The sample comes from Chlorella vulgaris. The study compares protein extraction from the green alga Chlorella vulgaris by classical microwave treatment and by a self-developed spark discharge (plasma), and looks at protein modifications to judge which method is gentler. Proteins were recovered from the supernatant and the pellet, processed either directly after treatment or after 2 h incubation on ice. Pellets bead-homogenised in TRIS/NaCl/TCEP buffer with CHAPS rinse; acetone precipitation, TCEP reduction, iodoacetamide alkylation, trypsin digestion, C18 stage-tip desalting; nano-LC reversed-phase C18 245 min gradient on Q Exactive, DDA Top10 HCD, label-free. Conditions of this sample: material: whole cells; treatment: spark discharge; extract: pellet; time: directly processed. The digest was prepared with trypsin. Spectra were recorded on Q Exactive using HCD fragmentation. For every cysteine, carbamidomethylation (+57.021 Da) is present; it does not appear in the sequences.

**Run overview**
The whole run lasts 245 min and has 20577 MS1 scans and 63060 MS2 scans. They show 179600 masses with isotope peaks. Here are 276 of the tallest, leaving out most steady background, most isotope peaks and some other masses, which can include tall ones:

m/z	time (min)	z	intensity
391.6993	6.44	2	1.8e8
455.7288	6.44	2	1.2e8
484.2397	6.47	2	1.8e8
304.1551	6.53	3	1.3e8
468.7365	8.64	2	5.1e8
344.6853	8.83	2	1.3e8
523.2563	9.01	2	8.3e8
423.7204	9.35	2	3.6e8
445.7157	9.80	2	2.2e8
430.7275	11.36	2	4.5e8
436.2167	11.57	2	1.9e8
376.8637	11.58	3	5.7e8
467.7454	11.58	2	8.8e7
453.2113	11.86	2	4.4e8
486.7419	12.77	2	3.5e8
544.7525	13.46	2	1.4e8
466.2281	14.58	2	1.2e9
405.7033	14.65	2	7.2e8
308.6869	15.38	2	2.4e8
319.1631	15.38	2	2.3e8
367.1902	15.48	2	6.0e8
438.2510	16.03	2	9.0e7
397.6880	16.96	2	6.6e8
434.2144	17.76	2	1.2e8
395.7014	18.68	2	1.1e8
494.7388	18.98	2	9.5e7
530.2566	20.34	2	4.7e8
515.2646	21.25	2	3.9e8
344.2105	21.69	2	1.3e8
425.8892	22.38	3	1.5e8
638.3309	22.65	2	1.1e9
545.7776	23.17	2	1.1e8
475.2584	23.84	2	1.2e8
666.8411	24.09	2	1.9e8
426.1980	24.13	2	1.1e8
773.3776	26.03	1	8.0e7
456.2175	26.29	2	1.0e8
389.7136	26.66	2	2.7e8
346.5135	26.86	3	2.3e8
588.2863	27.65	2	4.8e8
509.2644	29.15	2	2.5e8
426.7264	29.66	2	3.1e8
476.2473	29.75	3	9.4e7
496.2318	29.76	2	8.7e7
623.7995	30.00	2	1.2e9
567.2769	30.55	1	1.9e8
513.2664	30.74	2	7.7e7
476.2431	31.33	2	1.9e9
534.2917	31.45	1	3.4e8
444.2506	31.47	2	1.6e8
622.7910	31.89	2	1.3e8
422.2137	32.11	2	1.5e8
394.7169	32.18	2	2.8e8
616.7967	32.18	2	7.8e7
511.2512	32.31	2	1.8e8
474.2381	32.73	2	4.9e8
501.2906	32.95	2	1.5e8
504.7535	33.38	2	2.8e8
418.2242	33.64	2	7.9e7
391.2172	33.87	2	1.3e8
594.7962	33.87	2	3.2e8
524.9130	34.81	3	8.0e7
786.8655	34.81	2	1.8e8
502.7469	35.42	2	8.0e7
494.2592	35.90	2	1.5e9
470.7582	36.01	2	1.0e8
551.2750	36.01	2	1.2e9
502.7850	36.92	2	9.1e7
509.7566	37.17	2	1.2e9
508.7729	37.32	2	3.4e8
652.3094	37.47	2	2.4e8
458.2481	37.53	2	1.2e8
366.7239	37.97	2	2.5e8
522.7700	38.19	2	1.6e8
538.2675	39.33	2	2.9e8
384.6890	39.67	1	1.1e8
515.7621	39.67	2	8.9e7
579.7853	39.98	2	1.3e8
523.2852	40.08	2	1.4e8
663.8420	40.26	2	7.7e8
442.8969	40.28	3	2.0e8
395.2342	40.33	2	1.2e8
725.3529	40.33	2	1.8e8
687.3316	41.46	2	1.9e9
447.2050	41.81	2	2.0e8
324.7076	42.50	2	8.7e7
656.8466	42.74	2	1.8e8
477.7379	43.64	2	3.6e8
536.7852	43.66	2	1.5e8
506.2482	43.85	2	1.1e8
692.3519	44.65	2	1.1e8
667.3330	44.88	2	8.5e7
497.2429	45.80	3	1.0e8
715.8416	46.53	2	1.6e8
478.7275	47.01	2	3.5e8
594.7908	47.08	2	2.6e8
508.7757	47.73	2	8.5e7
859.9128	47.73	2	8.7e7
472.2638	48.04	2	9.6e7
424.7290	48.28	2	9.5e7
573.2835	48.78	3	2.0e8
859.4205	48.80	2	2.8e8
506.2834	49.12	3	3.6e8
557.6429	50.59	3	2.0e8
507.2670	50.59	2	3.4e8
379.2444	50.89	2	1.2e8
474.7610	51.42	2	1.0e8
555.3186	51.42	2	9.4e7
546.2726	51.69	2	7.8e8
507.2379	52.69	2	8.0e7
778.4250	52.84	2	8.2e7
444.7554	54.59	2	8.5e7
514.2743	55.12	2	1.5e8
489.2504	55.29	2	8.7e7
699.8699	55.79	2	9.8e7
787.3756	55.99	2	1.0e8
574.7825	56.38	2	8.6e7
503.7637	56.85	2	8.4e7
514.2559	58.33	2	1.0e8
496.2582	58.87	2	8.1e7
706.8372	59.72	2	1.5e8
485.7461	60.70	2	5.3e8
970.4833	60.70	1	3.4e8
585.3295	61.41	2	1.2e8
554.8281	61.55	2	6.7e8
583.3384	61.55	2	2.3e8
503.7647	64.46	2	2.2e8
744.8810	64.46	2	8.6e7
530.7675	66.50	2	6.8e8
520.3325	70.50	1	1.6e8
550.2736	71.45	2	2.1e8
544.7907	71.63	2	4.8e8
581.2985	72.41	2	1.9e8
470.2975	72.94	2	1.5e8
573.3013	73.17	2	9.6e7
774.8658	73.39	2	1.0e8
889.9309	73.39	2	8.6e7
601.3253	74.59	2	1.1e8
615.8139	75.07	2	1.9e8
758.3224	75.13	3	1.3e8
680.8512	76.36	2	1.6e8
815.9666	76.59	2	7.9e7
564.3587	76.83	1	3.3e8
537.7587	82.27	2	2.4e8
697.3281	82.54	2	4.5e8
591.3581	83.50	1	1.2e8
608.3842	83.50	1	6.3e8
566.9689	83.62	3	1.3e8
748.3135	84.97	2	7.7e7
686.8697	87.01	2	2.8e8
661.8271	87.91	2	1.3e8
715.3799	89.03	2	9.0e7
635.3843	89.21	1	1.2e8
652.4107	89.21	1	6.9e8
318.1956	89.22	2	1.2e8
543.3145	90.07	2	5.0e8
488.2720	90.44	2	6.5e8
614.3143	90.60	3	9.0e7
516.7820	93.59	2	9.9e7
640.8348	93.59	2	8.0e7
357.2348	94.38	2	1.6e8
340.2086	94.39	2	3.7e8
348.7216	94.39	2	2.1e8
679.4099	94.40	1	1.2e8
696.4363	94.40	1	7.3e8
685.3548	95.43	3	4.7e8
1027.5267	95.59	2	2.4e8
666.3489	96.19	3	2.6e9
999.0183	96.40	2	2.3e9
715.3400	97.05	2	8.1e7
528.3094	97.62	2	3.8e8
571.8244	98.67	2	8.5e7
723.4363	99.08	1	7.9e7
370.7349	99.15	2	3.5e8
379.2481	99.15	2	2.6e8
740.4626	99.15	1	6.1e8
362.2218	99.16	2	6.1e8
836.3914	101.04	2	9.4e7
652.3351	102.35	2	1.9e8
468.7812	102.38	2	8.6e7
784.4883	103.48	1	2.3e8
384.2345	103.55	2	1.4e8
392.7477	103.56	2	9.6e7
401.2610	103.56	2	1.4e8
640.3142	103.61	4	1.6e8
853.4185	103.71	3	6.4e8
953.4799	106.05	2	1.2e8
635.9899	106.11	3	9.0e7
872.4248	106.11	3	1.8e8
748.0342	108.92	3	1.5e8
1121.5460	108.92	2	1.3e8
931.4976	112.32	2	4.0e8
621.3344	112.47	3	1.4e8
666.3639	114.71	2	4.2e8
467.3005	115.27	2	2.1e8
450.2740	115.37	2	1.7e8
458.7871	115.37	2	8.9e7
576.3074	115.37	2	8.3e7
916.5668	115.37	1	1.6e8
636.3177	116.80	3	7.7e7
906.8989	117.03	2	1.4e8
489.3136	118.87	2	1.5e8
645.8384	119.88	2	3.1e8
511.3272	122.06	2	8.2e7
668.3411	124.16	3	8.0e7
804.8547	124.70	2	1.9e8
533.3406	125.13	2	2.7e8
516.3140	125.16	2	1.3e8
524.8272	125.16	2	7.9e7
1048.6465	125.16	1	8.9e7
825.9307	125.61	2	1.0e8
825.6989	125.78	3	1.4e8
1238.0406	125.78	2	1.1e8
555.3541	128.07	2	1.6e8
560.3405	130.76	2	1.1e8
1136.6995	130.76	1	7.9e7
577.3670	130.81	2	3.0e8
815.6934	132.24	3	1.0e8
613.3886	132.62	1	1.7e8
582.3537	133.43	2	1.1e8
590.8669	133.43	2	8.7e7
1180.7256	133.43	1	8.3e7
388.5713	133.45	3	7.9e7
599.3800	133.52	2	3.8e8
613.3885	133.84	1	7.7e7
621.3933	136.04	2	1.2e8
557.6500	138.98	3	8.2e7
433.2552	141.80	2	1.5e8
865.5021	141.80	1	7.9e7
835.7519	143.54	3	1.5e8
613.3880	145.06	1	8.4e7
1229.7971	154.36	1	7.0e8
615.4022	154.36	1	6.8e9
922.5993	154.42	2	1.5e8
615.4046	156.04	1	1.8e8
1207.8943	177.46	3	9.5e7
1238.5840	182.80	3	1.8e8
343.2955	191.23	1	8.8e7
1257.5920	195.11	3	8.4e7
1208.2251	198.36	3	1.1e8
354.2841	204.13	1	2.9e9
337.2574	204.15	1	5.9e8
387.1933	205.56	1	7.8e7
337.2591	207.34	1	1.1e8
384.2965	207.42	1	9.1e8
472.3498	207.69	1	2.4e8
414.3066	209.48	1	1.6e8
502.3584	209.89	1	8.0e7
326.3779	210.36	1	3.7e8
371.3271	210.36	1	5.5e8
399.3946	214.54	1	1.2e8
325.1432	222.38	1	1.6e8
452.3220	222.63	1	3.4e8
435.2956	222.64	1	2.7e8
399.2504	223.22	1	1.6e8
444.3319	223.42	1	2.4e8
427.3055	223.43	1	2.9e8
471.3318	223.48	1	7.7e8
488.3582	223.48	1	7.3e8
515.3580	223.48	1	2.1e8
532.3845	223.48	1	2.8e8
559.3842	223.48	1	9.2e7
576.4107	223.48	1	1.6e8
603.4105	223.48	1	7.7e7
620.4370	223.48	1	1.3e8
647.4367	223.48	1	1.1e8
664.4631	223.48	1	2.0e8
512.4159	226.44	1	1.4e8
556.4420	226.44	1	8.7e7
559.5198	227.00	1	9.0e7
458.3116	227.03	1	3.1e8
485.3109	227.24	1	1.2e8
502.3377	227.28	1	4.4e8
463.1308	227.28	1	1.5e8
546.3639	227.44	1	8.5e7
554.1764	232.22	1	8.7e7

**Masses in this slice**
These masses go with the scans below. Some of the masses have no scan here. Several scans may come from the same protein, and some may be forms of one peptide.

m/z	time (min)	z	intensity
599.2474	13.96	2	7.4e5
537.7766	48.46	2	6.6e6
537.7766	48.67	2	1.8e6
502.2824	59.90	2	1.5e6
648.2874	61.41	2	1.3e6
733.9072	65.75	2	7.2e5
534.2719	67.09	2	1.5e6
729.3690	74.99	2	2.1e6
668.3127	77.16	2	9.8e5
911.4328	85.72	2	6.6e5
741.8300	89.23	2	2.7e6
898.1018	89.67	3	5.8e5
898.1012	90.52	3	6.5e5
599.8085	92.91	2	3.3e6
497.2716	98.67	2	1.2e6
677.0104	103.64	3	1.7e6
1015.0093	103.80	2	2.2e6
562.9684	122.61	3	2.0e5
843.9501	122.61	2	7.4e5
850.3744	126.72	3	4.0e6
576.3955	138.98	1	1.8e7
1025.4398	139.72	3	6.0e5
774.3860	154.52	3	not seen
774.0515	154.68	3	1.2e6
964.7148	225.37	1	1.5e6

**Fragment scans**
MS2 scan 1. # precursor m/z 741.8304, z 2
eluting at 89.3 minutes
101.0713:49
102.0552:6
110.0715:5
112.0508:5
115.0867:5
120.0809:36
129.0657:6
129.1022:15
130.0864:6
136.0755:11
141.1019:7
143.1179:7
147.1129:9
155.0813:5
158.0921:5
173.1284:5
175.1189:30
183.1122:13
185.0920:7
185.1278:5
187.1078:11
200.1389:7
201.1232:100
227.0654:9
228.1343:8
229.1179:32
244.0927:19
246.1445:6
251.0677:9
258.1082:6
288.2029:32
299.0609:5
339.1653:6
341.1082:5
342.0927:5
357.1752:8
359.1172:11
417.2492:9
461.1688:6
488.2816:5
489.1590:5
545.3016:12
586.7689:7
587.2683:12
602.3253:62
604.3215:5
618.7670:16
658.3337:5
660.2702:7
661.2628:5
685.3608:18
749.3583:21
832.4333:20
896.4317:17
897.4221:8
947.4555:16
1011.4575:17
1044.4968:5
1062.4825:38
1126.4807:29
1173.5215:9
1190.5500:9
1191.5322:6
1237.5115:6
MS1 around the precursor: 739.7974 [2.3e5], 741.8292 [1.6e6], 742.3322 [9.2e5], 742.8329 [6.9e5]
Likeliest peptide: DLQDDFM(ox)GGAEIR - almost certain, 99%
Assignments:
ion	m/z
y1 +R	175.1189
y2 +I	288.2029
y3 +E	417.2492
y4 +A	488.2816
y5 +G	545.3016
y6 +G	602.3253
y7 +M(ox)	749.3583
y8 +F	896.4317
y9 +D	1011.4575
y10 +D	1126.4807
b2 +DL	229.1179
b3 +Q	357.1752
y1-NH3	158.0921
y7-CH4SO	685.3608
y8-CH4SO	832.4333
y9-CH4SO	947.4555
y10-CH4SO	1062.4825
y11-CH4SO	1190.5500
y11-NH3	1237.5115
y11-H2O^2	618.7670
b3-H2O	339.1653
a2	201.1232
internal GA	129.0657
internal QD	244.0927
internal GAE	258.1082
internal QDD	359.1172
immonium Q	101.0713
immonium E	102.0552
immonium F	120.0809

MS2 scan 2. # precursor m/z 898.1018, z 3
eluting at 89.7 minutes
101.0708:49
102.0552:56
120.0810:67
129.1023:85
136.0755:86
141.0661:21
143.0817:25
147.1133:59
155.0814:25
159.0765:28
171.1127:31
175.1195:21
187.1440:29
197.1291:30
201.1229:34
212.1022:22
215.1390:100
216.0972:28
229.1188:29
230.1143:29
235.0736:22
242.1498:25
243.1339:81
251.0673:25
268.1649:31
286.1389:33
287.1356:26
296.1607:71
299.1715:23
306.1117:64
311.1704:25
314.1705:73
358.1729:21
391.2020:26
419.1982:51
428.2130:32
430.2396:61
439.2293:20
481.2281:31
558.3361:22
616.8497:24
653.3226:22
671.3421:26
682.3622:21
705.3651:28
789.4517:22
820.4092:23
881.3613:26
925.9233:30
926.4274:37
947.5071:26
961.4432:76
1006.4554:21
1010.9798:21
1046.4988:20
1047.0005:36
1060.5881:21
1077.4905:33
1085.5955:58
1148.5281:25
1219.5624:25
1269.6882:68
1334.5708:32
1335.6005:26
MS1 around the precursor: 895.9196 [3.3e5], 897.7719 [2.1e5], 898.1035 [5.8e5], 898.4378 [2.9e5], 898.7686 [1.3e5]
Likeliest peptide: ELAASQAVASAATSVDAAAADDM(ox)KPASR as its M+1 isotope - almost certain, 99%
Assignments:
ion	m/z
y1 +R	175.1195
y4 +PAS	430.2396
y5 +K	558.3361
y6 +M(ox)	705.3651
y7 +D	820.4092
y9 +AD	1006.4554
y10 +A	1077.4905
y11 +A	1148.5281
y12 +A	1219.5624
y19^2	925.9233
y20^2 +A	961.4432
y21^2 +V	1010.9798
y22^2 +A	1046.4988
b2 +EL	243.1339
b3 +A	314.1705
b7	671.3421
b3-H2O	296.1607
b7-H2O	653.3226
a1	102.0552
a2	215.1390
internal AAS-H2O	212.1022
internal AAS	230.1143
internal AVA	242.1498
internal VDA	286.1389
internal ASQ	287.1356
internal QAV	299.1715
internal AASQ	358.1729
immonium Q	101.0708
y19^2 13C	926.4274
y22^2 13C	1047.0005

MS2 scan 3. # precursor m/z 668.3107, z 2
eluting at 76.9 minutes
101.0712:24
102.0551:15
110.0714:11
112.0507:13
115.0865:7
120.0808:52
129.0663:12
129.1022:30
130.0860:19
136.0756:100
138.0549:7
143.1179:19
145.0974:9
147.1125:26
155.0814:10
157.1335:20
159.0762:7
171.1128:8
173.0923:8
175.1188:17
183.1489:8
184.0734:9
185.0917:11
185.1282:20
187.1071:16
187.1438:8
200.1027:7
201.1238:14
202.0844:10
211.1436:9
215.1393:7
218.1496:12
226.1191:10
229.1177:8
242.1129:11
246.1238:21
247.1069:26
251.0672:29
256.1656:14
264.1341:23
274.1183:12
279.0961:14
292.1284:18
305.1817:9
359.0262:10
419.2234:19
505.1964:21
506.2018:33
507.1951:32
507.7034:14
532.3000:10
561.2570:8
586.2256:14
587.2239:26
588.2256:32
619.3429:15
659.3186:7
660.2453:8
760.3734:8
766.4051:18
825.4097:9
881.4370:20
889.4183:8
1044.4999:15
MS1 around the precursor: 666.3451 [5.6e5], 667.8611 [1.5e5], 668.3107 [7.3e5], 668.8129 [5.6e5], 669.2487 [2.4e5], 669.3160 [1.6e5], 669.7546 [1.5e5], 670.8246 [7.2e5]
Likeliest peptide: QYYDFSLNSAK - highly likely, 90%
Assignments:
ion	m/z
y1 +K	147.1125
y2 +A	218.1496
y3 +S	305.1817
y4 +N	419.2234
y6 +SL	619.3429
y7 +F	766.4051
y8 +D	881.4370
y9 +Y	1044.4999
b2 +QY	292.1284
y1-H2O	129.1022
y1-NH3	130.0860
y2-NH3	201.1238
b2-H2O	274.1183
a1	101.0712
a2	264.1341
immonium F	120.0808
immonium Y	136.0756

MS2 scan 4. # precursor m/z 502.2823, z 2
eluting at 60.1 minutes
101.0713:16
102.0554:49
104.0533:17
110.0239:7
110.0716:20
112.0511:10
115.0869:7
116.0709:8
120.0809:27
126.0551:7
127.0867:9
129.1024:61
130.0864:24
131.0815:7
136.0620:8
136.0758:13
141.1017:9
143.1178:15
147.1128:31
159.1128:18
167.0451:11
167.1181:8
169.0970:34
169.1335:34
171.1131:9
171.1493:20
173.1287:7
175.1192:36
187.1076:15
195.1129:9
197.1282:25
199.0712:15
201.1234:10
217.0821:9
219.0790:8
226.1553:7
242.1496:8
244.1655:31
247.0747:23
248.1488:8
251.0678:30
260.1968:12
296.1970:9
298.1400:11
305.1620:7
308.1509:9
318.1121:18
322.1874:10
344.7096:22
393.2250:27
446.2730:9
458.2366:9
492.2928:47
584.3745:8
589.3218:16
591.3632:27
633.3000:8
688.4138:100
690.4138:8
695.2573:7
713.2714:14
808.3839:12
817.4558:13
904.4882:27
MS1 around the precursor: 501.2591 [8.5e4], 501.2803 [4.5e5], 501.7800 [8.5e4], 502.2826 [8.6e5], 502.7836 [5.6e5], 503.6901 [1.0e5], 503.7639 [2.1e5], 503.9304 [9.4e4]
Likeliest peptide: VSEPVVAFR - almost certain, 99%
Assignments:
ion	m/z
y1 +R	175.1192
y2 +F	322.1874
y3 +A	393.2250
y4 +V	492.2928
y5 +V	591.3632
y6 +P	688.4138
y6^2	344.7096
y7 +E	817.4558
y8 +S	904.4882
b2 +VS	187.1076
y2-NH3	305.1620
b2-H2O	169.0970
b3-H2O	298.1400
a2	159.1128
internal PVV	296.1970
immonium E	102.0554
immonium F	120.0809

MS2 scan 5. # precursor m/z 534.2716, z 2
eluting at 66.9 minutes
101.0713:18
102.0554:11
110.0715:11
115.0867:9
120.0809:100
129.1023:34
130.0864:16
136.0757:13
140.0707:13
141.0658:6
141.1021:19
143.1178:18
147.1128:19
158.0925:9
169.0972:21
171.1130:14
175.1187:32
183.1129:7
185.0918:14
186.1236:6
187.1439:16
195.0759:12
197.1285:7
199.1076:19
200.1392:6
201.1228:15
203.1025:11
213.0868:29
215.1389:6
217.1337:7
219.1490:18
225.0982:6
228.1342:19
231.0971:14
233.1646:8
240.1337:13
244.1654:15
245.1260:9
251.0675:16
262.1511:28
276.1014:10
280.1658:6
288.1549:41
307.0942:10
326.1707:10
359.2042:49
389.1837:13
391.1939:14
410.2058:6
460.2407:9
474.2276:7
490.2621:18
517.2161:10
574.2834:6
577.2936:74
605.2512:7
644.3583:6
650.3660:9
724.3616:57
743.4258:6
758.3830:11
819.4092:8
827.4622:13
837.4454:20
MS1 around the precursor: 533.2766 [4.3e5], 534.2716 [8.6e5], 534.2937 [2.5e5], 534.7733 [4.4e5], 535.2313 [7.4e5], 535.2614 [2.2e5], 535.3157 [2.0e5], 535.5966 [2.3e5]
Likeliest peptide: ETLFSVESR - almost certain, 99%
Assignments:
ion	m/z
y1 +R	175.1187
y2 +S	262.1511
y3 +E	391.1939
y4 +V	490.2621
y5 +S	577.2936
y6 +F	724.3616
y7 +L	837.4454
b2 +ET	231.0971
y1-NH3	158.0925
y2-NH3	245.1260
b2-H2O	213.0868
b3-H2O	326.1707
a1	102.0554
a2	203.1025
internal TL-CO	187.1439
internal TL-H2O	197.1285
internal TL	215.1389
immonium F	120.0809

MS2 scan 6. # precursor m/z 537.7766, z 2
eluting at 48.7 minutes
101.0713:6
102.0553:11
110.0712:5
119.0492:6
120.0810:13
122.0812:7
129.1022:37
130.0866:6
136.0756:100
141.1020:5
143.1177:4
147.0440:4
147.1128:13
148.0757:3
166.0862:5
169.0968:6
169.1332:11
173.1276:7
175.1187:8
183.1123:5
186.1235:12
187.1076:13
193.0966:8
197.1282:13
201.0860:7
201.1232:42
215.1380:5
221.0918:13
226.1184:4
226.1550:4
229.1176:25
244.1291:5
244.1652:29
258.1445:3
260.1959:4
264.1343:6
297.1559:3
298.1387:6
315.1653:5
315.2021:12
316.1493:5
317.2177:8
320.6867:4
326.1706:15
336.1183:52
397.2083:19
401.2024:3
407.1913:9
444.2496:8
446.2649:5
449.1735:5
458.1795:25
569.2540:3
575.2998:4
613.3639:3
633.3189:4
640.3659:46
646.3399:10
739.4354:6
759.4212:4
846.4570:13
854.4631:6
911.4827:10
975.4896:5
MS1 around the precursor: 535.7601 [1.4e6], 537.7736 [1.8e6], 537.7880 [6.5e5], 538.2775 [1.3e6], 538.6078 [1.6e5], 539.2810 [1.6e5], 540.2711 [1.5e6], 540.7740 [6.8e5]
Likeliest peptide: YGDVPVEAPK - almost certain, 99%
Assignments:
ion	m/z
y1 +K	147.1128
y2 +P	244.1652
y3 +A	315.2021
y4 +E	444.2496
y6 +PV	640.3659
y6^2	320.6867
y7 +V	739.4354
y8 +D	854.4631
y9 +G	911.4827
b2 +YG	221.0918
b3 +D	336.1183
y1-H2O	129.1022
y1-NH3	130.0866
y2-H2O	226.1550
a2	193.0966
internal AP-CO	141.1020
internal AP	169.0968
internal VP-CO	169.1332
internal VP	197.1282
internal EA	201.0860
internal EAP	298.1387
internal PVE	326.1706
internal PVEA	397.2083
immonium E	102.0553
immonium Y	136.0756
Probable second peptide in the scan: VESLAEEGKI, charge 2, m/z 537.79; its peaks: b2 229.1176, y2 260.1959, b3 316.1493, y3 317.2177, y5 575.2998, y6 646.3399, y7 759.4212, y8 846.4570

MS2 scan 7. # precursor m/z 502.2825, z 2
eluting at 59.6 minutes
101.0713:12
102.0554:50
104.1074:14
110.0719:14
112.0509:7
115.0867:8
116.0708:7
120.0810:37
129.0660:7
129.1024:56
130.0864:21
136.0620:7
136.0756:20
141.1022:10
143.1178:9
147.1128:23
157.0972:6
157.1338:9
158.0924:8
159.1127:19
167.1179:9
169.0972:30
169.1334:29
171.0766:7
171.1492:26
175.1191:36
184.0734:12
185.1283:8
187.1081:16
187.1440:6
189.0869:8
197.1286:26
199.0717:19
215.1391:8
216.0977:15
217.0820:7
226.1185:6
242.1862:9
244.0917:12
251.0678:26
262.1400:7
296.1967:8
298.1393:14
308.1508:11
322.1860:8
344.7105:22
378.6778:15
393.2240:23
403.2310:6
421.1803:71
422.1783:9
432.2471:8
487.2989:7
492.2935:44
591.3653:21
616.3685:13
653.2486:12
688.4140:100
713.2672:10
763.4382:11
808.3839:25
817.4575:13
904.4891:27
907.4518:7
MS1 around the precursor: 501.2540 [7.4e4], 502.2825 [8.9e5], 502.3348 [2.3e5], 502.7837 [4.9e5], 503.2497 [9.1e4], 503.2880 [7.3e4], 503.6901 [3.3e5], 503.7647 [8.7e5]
The same precursor as scan 4. Shared peaks include scan 4's y2, y3, y4, y5, y6, y6^2, y7 and y8.
Likeliest peptide: VSEPVVAFR - almost certain, 99%
Assignments:
ion	m/z
y1 +R	175.1191
y2 +F	322.1860
y3 +A	393.2240
y4 +V	492.2935
y5 +V	591.3653
y6 +P	688.4140
y6^2	344.7105
y7 +E	817.4575
y8 +S	904.4891
b2 +VS	187.1081
y1-NH3	158.0924
b2-H2O	169.0972
b3-H2O	298.1393
a2	159.1127
internal PVV	296.1967
immonium E	102.0554
immonium F	120.0810

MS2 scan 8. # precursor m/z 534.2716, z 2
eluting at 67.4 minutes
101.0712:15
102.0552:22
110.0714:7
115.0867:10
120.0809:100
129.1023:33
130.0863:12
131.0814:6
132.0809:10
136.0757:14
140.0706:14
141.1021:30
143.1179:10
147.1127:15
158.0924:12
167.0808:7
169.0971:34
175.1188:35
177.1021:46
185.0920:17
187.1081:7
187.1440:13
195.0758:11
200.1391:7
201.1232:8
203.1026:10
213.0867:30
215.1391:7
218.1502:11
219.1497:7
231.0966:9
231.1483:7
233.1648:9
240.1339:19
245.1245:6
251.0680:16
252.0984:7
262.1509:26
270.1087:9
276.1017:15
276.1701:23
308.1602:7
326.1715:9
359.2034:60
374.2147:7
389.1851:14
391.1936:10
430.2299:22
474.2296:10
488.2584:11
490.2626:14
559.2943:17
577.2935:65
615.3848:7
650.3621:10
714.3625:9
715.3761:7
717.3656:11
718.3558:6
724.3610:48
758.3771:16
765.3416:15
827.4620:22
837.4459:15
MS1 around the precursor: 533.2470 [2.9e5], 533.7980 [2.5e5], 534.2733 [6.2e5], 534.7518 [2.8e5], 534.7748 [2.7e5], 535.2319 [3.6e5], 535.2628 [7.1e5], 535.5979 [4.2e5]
Same precursor as scan 5. Recurring here: that scan's b2, y1, y2, y3, y4, y5, y6 and y7.
Likeliest peptide: ETLFSVESR - almost certain, 99%
Assignments:
ion	m/z
y1 +R	175.1188
y2 +S	262.1509
y3 +E	391.1936
y4 +V	490.2626
y5 +S	577.2935
y6 +F	724.3610
y7 +L	837.4459
b2 +ET	231.0966
y1-NH3	158.0924
y2-NH3	245.1245
b2-H2O	213.0867
b3-H2O	326.1715
a1	102.0552
a2	203.1026
immonium F	120.0809

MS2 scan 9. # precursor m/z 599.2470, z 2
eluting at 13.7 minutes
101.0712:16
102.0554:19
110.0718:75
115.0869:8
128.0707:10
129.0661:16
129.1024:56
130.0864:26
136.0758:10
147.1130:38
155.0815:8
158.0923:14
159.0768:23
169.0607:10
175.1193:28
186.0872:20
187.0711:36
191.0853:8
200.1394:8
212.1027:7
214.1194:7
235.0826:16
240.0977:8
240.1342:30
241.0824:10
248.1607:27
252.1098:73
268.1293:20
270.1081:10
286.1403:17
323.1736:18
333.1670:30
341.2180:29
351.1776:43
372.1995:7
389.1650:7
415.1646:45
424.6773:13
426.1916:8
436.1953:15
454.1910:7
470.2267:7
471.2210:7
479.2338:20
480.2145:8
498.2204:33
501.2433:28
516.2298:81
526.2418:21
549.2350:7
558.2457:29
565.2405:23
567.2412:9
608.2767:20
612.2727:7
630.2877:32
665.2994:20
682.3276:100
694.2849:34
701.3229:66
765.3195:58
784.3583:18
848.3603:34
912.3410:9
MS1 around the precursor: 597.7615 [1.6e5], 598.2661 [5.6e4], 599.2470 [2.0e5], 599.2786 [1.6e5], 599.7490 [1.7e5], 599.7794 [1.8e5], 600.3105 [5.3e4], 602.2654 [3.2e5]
Likeliest peptide: EGVM(ox)AEENM(ox)R - almost certain, 98%
Assignments:
ion	m/z
y1 +R	175.1193
y3 +NM(ox)	436.1953
y4 +E	565.2405
y5 +E	694.2849
y6 +A	765.3195
b2 +EG	187.0711
b3 +V	286.1403
y1-NH3	158.0923
y3-CH4SO	372.1995
y4-CH4SO	501.2433
y5-CH4SO	630.2877
y6-CH4SO	701.3229
y7-CH4SO	848.3603
b2-H2O	169.0607
b3-H2O	268.1293
b4-H2O	415.1646
a1	102.0554
a2	159.0768

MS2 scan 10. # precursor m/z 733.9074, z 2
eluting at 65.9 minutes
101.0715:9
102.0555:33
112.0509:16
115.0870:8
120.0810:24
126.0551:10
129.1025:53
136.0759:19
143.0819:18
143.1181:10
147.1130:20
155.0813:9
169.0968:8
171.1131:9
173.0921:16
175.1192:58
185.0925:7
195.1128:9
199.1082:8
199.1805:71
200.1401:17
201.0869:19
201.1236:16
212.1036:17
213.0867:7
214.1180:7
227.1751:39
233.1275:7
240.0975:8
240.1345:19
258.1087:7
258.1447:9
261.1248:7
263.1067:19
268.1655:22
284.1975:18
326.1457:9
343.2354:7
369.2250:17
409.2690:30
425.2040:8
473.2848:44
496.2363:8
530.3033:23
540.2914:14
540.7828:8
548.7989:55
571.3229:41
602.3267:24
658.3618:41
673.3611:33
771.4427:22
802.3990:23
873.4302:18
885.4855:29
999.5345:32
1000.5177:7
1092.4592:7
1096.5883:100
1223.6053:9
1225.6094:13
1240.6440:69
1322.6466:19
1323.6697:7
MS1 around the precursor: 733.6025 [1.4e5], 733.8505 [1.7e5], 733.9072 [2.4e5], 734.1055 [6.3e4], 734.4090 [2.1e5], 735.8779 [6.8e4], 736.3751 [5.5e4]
Likeliest peptide: ILGSPNNLQQNLR - almost certain, 99%
Assignments:
ion	m/z
y1 +R	175.1192
y4 +QNL	530.3033
y5 +Q	658.3618
y6 +L	771.4427
y7 +N	885.4855
y8 +N	999.5345
y9 +P	1096.5883
y9^2	548.7989
y11 +GS	1240.6440
b2 +IL	227.1751
b3 +G	284.1975
y9-NH3^2	540.2914
y11-NH3	1223.6053
a2	199.1805
internal LG-CO	143.1181
internal LG	171.1131
internal SP	185.0925
internal PN	212.1036
internal LGS-H2O	240.1345
internal LGS	258.1447
internal PNN	326.1457
immonium Q	101.0715

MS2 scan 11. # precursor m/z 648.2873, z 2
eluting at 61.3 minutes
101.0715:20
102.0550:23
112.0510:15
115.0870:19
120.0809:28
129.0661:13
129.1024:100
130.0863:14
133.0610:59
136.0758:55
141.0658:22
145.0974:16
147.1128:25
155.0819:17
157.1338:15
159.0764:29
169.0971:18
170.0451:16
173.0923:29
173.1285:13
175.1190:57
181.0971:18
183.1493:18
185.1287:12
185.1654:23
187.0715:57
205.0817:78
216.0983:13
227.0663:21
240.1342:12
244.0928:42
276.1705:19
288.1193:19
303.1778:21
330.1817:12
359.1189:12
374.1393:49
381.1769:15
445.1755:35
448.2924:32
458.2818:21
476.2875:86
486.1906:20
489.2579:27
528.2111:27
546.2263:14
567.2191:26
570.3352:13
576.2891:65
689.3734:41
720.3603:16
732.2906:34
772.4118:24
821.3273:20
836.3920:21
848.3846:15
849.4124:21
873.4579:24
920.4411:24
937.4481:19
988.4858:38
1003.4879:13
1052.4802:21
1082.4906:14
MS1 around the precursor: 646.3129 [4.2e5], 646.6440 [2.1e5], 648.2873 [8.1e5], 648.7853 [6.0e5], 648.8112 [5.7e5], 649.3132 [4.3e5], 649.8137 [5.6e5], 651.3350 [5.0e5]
Likeliest peptide: DQDTM(ox)LSWQR - almost certain, 99%
Assignments:
ion	m/z
y1 +R	175.1190
y2 +Q	303.1778
y3 +W	489.2579
y4 +S	576.2891
y5 +L	689.3734
y7 +TM(ox)	937.4481
y8 +D	1052.4802
b2 +DQ	244.0928
b3 +D	359.1189
y6-CH4SO	772.4118
y7-CH4SO	873.4579
y8-CH4SO	988.4858
b2-NH3	227.0663
a2	216.0983
immonium Q	101.0715

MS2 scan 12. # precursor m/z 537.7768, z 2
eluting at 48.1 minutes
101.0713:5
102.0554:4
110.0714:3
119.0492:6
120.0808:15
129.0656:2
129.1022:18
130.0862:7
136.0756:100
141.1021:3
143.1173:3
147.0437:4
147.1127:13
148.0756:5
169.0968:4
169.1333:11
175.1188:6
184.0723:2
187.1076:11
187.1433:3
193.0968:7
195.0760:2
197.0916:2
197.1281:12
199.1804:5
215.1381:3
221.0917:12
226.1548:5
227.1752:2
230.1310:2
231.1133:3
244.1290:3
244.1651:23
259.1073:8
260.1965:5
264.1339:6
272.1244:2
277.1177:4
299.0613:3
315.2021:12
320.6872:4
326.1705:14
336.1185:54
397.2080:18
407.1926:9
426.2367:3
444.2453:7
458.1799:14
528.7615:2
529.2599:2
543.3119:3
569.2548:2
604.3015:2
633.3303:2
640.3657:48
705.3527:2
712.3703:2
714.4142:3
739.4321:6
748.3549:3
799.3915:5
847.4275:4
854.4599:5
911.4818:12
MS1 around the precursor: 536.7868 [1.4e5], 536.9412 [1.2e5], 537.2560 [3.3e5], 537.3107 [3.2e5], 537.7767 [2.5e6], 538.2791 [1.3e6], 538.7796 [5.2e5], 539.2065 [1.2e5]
Same precursor as scan 6. Shared peaks include scan 6's y2, y3, y4, y6, y6^2, y7, y8 and y9.
Likeliest peptide: YGDVPVEAPK - almost certain, 99%
Assignments:
ion	m/z
y1 +K	147.1127
y2 +P	244.1651
y3 +A	315.2021
y4 +E	444.2453
y5 +V	543.3119
y6 +P	640.3657
y6^2	320.6872
y7 +V	739.4321
y8 +D	854.4599
y9 +G	911.4818
b2 +YG	221.0917
b3 +D	336.1185
y1-H2O	129.1022
y1-NH3	130.0862
y2-H2O	226.1548
y4-H2O	426.2367
a2	193.0968
precursor-NH3^2	529.2599
internal AP-CO	141.1021
internal AP	169.0968
internal VP-CO	169.1333
internal VP	197.1281
internal GDV	272.1244
internal PVE	326.1705
internal PVEA	397.2080
immonium E	102.0554
immonium Y	136.0756

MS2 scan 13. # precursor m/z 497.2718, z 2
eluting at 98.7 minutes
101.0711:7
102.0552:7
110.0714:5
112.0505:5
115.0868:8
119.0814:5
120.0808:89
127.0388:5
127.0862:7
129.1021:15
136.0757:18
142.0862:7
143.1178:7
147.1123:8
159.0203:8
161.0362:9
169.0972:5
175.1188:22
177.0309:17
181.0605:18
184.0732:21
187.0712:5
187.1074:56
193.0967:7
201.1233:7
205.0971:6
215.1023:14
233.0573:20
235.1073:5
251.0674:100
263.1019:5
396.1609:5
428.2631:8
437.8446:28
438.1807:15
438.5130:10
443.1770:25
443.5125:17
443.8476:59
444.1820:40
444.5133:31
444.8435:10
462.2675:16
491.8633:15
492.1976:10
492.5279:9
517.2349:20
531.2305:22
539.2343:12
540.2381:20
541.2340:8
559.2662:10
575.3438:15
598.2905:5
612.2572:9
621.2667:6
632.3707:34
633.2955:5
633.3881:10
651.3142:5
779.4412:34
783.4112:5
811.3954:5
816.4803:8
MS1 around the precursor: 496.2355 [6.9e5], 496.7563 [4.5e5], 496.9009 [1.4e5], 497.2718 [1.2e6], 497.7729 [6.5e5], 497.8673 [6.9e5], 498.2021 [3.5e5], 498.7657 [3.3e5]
Likeliest peptide: DVFGLSSLR - almost certain, 99%
Assignments:
ion	m/z
y1 +R	175.1188
y4 +SSL	462.2675
y5 +L	575.3438
y6 +G	632.3707
y7 +F	779.4412
b2 +DV	215.1023
a2	187.1074
immonium F	120.0808

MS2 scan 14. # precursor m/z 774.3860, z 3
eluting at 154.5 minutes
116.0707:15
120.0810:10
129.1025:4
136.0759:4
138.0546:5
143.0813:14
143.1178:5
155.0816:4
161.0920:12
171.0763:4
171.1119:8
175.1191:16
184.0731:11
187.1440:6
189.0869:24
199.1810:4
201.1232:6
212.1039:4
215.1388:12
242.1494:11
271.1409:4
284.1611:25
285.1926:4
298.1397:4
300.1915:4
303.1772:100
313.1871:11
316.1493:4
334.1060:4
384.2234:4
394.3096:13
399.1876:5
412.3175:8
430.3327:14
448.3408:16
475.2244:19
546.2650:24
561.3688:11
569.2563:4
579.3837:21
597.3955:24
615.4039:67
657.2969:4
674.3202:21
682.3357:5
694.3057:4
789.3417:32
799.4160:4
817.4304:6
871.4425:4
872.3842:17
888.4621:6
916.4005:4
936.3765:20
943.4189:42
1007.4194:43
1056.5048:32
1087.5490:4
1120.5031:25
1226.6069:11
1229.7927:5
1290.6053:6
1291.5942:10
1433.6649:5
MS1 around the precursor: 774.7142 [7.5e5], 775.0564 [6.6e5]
Likeliest peptide: STLTDSLVAAAGIIAM(ox)DQAGDQR as its M+1 isotope - almost certain, 99%
Assignments:
ion	m/z
y1 +R	175.1191
y2 +Q	303.1772
y4 +GD	475.2244
y5 +A	546.2650
y6 +Q	674.3202
y7 +D	789.3417
y8 +M(ox)	936.3765
y9 +A	1007.4194
y10 +I	1120.5031
y12 +GI	1290.6053
b2 +ST	189.0869
b8	817.4304
b9 +A	888.4621
b12 +AAG	1087.5490
y6-NH3	657.2969
y8-CH4SO	872.3842
y9-CH4SO	943.4189
y10-CH4SO	1056.5048
y12-CH4SO	1226.6069
b2-H2O	171.0763
b3-H2O	284.1611
b8-H2O	799.4160
a2	161.0920
internal AA	143.0813
internal VA-CO	143.1178
internal VA	171.1119
internal TL-CO	187.1440
internal SL	201.1232
internal TL	215.1388
internal VAA	242.1494
internal AAAG	271.1409
internal DSL-H2O	298.1397
internal SLV	300.1915
internal VAAA	313.1871
internal DSL	316.1493
internal AM(ox)D	334.1060

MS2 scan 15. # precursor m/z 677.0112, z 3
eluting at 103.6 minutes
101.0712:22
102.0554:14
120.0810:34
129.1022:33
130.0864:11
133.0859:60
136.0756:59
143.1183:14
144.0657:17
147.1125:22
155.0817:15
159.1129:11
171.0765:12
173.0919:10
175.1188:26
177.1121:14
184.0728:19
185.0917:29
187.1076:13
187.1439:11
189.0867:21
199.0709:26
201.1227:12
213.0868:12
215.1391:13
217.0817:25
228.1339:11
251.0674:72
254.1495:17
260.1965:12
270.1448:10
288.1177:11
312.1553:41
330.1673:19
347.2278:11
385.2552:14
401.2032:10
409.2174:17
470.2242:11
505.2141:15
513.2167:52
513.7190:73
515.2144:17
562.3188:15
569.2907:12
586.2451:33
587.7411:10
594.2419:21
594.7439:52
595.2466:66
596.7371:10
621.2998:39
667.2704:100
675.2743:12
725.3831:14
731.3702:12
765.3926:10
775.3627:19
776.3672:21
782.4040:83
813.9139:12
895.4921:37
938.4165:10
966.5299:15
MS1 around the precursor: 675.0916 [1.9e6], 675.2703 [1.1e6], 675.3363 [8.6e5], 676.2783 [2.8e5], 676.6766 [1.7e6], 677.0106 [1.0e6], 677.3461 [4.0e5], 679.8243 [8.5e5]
Likeliest peptide: DTLASVTADSTALGYNTSLK as its M+1 isotope - almost certain, 99%
Assignments:
ion	m/z
y1 +K	147.1125
y2 +L	260.1965
y3 +S	347.2278
y5 +NT	562.3188
y6 +Y	725.3831
y7 +G	782.4040
y8 +L	895.4921
y9 +A	966.5299
b2 +DT	217.0817
b3 +L	330.1673
b4 +A	401.2032
y1-H2O	129.1022
y1-NH3	130.0864
b2-H2O	199.0709
b3-H2O	312.1553
b5-H2O	470.2242
b6-H2O	569.2907
a2	189.0867
internal TAD	288.1177
immonium Y	136.0756

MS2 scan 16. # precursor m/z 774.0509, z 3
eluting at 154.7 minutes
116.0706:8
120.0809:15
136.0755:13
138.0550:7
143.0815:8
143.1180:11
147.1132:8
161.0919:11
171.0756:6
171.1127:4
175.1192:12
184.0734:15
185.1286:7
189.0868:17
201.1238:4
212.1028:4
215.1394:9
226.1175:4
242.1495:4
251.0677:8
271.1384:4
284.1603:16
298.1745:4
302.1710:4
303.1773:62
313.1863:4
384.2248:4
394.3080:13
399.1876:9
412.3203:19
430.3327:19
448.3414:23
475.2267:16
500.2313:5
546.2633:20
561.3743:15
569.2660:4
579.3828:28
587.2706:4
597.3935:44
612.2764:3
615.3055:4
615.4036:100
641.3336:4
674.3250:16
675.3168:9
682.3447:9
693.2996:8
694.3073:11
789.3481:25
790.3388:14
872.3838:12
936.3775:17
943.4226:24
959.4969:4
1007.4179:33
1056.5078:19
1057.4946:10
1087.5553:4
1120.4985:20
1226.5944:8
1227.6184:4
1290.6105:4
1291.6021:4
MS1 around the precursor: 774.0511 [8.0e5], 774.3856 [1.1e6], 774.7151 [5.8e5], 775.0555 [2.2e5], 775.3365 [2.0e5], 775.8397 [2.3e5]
Likeliest peptide: STLTDSLVAAAGIIAM(ox)DQAGDQR - almost certain, 99%
Assignments:
ion	m/z
y1 +R	175.1192
y2 +Q	303.1773
y4 +GD	475.2267
y5 +A	546.2633
y6 +Q	674.3250
y7 +D	789.3481
y8 +M(ox)	936.3775
y9 +A	1007.4179
y10 +I	1120.4985
y12 +GI	1290.6105
b2 +ST	189.0868
b3 +L	302.1710
b10	959.4969
b12 +AG	1087.5553
y8-CH4SO	872.3838
y9-CH4SO	943.4226
y10-CH4SO	1056.5078
b2-H2O	171.0756
b3-H2O	284.1603
b5-H2O	500.2313
b6-H2O	587.2706
a2	161.0919
internal VAA	242.1495
internal AAAG	271.1384
internal VAAA	313.1863

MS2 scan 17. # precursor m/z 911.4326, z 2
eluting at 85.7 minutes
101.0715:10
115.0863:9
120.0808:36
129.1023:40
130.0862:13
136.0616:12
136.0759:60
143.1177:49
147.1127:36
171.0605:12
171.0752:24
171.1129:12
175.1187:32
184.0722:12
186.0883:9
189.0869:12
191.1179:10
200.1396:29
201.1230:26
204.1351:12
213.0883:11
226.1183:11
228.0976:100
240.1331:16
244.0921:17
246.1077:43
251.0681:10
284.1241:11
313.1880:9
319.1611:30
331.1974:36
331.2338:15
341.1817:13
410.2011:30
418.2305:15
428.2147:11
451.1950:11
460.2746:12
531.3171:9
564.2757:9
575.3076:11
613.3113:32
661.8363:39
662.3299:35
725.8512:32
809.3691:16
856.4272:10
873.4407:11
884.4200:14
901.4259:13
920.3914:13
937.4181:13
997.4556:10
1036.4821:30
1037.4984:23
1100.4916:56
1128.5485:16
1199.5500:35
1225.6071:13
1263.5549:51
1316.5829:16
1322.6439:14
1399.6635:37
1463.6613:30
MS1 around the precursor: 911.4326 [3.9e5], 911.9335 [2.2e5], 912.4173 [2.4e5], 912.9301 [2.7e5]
Likeliest peptide: STGISLYYQM(ox)SDEALK - almost certain, 99%
Assignments:
ion	m/z
y1 +K	147.1127
y3 +AL	331.2338
y4 +E	460.2746
y5 +D	575.3076
y6 +S	662.3299
y7 +M(ox)	809.3691
y9 +YQ	1100.4916
y10 +Y	1263.5549
y12 +SL	1463.6613
b2 +ST	189.0869
b3 +G	246.1077
y1-H2O	129.1023
y1-NH3	130.0862
y10-CH4SO	1199.5500
y12-CH4SO	1399.6635
b2-H2O	171.0752
b3-H2O	228.0976
b4-H2O	341.1817
b5-H2O	428.2147
immonium Q	101.0715
immonium Y	136.0759

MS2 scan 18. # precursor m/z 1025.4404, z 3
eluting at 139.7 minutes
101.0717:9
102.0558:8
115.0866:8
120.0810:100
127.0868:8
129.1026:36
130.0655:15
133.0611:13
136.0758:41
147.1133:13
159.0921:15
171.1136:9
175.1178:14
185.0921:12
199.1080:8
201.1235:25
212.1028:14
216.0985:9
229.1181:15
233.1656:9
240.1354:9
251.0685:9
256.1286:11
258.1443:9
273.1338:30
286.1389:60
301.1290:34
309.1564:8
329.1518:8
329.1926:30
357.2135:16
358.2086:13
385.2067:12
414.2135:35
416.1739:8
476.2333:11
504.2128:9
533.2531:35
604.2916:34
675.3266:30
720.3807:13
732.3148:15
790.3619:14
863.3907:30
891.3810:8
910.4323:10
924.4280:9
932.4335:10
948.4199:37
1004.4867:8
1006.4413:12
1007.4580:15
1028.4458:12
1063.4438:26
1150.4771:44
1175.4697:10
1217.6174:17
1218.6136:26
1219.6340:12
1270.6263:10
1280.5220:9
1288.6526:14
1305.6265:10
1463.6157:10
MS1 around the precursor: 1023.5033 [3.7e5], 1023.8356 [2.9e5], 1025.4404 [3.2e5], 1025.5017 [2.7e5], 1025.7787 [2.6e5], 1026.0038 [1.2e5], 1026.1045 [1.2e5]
Likeliest peptide: NWLSENDVSFFTGGGPSESDGTDAAGAEEK - highly likely, 90%
Assignments:
ion	m/z
y1 +K	147.1133
y4 +AEE	476.2333
y5 +G	533.2531
y6 +A	604.2916
y7 +A	675.3266
y8 +D	790.3619
y10 +GT	948.4199
y11 +D	1063.4438
y12 +S	1150.4771
y15 +PSE	1463.6157
y15^2	732.3148
b2 +NW	301.1290
b3 +L	414.2135
y1-H2O	129.1026
y2-H2O	258.1443
y2-NH3^2	130.0655
y21-H2O^2	1006.4413
b9-NH3	1028.4458
a2	273.1338
internal PS	185.0921
internal LS	201.1235
internal GGP	212.1028
internal TGG	216.0985
internal NDVS	416.1739
immonium E	102.0558
immonium F	120.0810
immonium W	159.0921

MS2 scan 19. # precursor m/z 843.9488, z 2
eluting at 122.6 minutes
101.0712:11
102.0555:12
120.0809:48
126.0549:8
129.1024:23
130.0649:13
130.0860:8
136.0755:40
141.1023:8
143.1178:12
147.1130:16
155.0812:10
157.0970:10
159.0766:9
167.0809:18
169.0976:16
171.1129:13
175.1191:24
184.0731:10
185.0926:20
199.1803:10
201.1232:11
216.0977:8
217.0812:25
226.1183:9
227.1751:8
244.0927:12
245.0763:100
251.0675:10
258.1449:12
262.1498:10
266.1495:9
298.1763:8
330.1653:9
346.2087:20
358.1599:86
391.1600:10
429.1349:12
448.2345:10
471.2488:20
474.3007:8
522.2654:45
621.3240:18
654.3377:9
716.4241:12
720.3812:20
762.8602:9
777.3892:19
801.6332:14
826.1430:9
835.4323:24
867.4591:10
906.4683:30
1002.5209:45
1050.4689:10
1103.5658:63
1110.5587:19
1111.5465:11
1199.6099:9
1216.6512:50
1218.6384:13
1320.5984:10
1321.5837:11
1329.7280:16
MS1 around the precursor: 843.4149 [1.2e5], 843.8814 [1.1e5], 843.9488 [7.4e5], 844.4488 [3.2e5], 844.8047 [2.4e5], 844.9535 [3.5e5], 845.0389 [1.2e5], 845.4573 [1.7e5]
Likeliest peptide: DELILTGNDIELVSR - almost certain, 99%
Assignments:
ion	m/z
y1 +R	175.1191
y2 +S	262.1498
y4 +LV	474.3007
y6 +IE	716.4241
y9 +GND	1002.5209
y10 +T	1103.5658
y11 +L	1216.6512
y12 +I	1329.7280
b2 +DE	245.0763
b3 +L	358.1599
b4 +I	471.2488
y11-NH3	1199.6099
a2	217.0812
a3	330.1653
precursor-NH3^2	835.4323
internal TG	159.0766
internal LI-CO	199.1803
internal LI	227.1751
immonium E	102.0555

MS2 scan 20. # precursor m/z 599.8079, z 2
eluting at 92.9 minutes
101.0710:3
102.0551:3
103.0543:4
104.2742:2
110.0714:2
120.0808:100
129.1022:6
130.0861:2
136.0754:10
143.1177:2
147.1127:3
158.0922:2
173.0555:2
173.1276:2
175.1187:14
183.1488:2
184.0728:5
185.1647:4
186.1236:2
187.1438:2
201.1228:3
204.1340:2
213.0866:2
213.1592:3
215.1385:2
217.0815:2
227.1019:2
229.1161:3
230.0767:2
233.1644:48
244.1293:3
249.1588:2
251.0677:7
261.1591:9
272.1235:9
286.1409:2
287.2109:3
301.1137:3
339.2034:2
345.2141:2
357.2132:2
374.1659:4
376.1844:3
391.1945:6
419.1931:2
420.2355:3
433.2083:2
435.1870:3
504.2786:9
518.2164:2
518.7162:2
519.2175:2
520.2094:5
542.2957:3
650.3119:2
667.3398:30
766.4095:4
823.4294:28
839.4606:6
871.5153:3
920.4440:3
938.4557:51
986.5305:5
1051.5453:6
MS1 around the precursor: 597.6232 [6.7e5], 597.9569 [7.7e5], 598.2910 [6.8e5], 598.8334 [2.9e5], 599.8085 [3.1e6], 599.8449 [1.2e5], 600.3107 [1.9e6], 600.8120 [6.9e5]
Likeliest peptide: FLDGVYLSER - almost certain, 99%
Assignments:
ion	m/z
y1 +R	175.1187
y3 +SE	391.1945
y4 +L	504.2786
y5 +Y	667.3398
y6 +V	766.4095
y7 +G	823.4294
y8 +D	938.4557
y9 +L	1051.5453
b2 +FL	261.1591
b3 +D	376.1844
b4 +G	433.2083
y1-NH3	158.0922
y3-NH3	374.1659
y5-NH3	650.3119
y8-H2O	920.4440
a2	233.1644
internal DG	173.0555
internal LS-CO	173.1276
internal LS	201.1228
internal SE	217.0815
internal LD	229.1161
internal DGV	272.1235
internal LDG	286.1409
internal DGVY	435.1870
immonium E	102.0551
immonium F	120.0808
immonium Y	136.0754

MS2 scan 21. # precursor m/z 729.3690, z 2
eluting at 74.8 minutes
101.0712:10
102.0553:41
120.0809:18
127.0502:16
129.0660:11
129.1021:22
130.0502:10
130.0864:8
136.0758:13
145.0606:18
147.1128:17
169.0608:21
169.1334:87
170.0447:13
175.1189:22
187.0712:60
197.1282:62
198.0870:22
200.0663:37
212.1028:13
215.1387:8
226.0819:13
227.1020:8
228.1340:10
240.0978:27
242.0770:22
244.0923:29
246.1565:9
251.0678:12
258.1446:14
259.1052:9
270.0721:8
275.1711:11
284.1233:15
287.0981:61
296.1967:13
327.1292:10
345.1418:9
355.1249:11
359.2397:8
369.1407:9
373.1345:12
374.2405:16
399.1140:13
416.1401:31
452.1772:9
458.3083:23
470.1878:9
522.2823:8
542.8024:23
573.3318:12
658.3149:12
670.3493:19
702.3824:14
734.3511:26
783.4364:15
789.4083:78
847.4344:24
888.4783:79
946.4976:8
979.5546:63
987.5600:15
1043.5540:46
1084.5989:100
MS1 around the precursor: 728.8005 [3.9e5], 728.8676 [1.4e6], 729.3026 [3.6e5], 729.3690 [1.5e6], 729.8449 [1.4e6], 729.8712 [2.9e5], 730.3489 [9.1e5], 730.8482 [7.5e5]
Likeliest peptide: EGGEPVVSEDVLAR as its M+1 isotope - almost certain, 99%
Assignments:
ion	m/z
y1 +R	175.1189
y2 +A	246.1565
y3 +L	359.2397
y4 +V	458.3083
y5 +D	573.3318
y6 +E	702.3824
y7 +S	789.4083
y8 +V	888.4783
y10 +PV	1084.5989
y10^2	542.8024
b2 +EG	187.0712
b3 +G	244.0923
b4 +E	373.1345
b5 +P	470.1878
b2-H2O	169.0608
b3-H2O	226.0819
b4-H2O	355.1249
b5-H2O	452.1772
a1	102.0553
a4	345.1418
internal GEP	284.1233
internal PVV	296.1967

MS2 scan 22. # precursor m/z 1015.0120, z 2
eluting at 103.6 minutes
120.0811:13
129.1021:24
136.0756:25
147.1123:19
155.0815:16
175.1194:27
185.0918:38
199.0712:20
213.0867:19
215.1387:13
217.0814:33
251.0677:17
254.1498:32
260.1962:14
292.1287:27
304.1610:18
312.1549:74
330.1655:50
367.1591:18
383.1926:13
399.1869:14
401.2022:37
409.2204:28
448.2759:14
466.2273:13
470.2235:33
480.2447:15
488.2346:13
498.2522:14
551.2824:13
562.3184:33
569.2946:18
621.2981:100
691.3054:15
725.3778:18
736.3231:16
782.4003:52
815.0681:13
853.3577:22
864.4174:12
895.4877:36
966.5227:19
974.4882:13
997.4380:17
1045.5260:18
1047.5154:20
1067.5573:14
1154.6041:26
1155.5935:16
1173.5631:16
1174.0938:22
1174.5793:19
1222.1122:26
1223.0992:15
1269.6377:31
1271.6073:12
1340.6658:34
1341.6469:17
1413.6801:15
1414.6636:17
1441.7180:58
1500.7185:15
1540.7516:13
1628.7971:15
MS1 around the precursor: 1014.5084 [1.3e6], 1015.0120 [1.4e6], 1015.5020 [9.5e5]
Likeliest peptide: DTLASVTADSTALGYNTSLK as its M+1 isotope - almost certain, 99%
Assignments:
ion	m/z
y1 +K	147.1123
y2 +L	260.1962
y4 +TS	448.2759
y5 +N	562.3184
y6 +Y	725.3778
y7 +G	782.4003
y8 +L	895.4877
y9 +A	966.5227
y11 +ST	1154.6041
y12 +D	1269.6377
y13 +A	1340.6658
y14 +T	1441.7180
b2 +DT	217.0814
b3 +L	330.1655
b4 +A	401.2022
b5 +S	488.2346
y1-H2O	129.1021
b2-H2O	199.0712
b3-H2O	312.1549
b4-H2O	383.1926
b5-H2O	470.2235
b6-H2O	569.2946
internal TL	215.1387
immonium Y	136.0756

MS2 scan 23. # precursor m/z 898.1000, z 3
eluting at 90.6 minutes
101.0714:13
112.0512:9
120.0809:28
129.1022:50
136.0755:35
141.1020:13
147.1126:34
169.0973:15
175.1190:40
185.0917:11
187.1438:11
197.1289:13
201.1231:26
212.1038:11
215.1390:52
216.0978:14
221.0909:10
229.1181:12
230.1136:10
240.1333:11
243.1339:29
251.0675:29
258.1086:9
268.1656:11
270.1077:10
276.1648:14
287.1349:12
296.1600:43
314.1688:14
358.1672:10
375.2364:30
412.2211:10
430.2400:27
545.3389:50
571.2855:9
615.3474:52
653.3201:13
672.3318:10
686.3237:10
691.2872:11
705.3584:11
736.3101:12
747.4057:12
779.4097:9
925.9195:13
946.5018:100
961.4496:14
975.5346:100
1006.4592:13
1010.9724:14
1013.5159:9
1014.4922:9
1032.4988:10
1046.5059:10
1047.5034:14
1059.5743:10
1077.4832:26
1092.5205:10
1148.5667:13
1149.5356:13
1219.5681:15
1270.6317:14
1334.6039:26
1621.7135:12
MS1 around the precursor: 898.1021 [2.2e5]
Likeliest peptide: ELAASQAVASAATSVDAAAADDM(ox)KPASR as its M+1 isotope - highly likely, 90%
Assignments:
ion	m/z
y1 +R	175.1190
y4 +PAS	430.2400
y6 +M(ox)K	705.3584
y9 +ADD	1006.4592
y10 +A	1077.4832
y12 +AA	1219.5681
y13 +D	1334.6039
y19^2	925.9195
y20^2 +A	961.4496
y21^2 +V	1010.9724
y22^2 +A	1046.5059
b2 +EL	243.1339
b3 +A	314.1688
b3-H2O	296.1600
b7-H2O	653.3201
a2	215.1390
internal AAS-H2O	212.1038
internal AAS	230.1136
internal DAA	258.1086
internal ASQ	287.1349
immonium Q	101.0714

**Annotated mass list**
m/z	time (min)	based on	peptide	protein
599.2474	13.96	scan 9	EGVM(ox)AEENM(ox)R	Tr-type G domain-containing protein (A0A9D4YUI2)
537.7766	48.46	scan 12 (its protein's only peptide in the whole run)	YGDVPVEAPK	Late embryogenesis abundant protein (A0A9D4U0P0) (rests on one peptide)
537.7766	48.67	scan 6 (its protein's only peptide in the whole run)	YGDVPVEAPK	Late embryogenesis abundant protein (A0A9D4U0P0) (rests on one peptide)
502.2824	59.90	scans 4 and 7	VSEPVVAFR	Tr-type G domain-containing protein (A0A9D4YUI2)
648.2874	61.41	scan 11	DQDTM(ox)LSWQR	Large ribosomal subunit protein uL6 alpha-beta domain-containing protein (A0A9D4U043)
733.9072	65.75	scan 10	ILGSPNNLQQNLR	Uncharacterized protein (A0A9D4YYF5)
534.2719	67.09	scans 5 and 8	ETLFSVESR	Uncharacterized protein (A0A9D4YYF5)
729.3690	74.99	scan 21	EGGEPVVSEDVLAR as its M+1 isotope	Uncharacterized protein (A0A9D4YYF5)
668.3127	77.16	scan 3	QYYDFSLNSAK	Uncharacterized protein (A0A9D4YYF5)
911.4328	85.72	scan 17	STGISLYYQM(ox)SDEALK	Tr-type G domain-containing protein (A0A9D4YUI2)
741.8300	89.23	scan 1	DLQDDFM(ox)GGAEIR	Tr-type G domain-containing protein (A0A9D4YUI2)
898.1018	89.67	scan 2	ELAASQAVASAATSVDAAAADDM(ox)KPASR as its M+1 isotope	Uncharacterized protein (A0A9D4YYF5)
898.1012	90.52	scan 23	ELAASQAVASAATSVDAAAADDM(ox)KPASR as its M+1 isotope	Uncharacterized protein (A0A9D4YYF5)
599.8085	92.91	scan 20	FLDGVYLSER	Large ribosomal subunit protein uL6 alpha-beta domain-containing protein (A0A9D4U043)
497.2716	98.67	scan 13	DVFGLSSLR	DUF1990 domain-containing protein (A0A9D4TLS4)
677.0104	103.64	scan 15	DTLASVTADSTALGYNTSLK as its M+1 isotope	Large ribosomal subunit protein uL6 alpha-beta domain-containing protein (A0A9D4U043)
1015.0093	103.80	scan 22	DTLASVTADSTALGYNTSLK as its M+1 isotope	Large ribosomal subunit protein uL6 alpha-beta domain-containing protein (A0A9D4U043)
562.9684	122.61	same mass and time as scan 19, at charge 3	DELILTGNDIELVSR	Large ribosomal subunit protein uL6 alpha-beta domain-containing protein (A0A9D4U043)
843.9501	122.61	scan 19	DELILTGNDIELVSR	Large ribosomal subunit protein uL6 alpha-beta domain-containing protein (A0A9D4U043)
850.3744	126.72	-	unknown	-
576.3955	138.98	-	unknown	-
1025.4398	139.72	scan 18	NWLSENDVSFFTGGGPSESDGTDAAGAEEK	Uncharacterized protein (A0A9D4YYF5)
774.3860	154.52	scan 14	STLTDSLVAAAGIIAM(ox)DQAGDQR as its M+1 isotope	Tr-type G domain-containing protein (A0A9D4YUI2)
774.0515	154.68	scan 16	STLTDSLVAAAGIIAM(ox)DQAGDQR	Tr-type G domain-containing protein (A0A9D4YUI2)
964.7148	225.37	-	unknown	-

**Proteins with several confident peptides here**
- Scans 1, 4, 7, 9, 14, 16 and 17: 5 peptides of Tr-type G domain-containing protein (D9Q98_008734, A0A9D4YUI2). These scans cover residues 33-55, 72-87, 546-567 and 676-685 of its 845 residues.
- Scans 2, 3, 5, 8, 10, 18, 21 and 23: 6 peptides of Uncharacterized protein (D9Q98_003813, A0A9D4YYF5). These scans cover residues 38-51, 65-92, 101-109, 112-141, 214-226 and 276-286 of its 316 residues.
- Scans 11, 15, 19, 20 and 22: 4 peptides of Large ribosomal subunit protein uL6 alpha-beta domain-containing protein (D9Q98_000867, A0A9D4U043). These scans cover residues 123-142, 192-201, 388-402 and 421-430 of its 438 residues.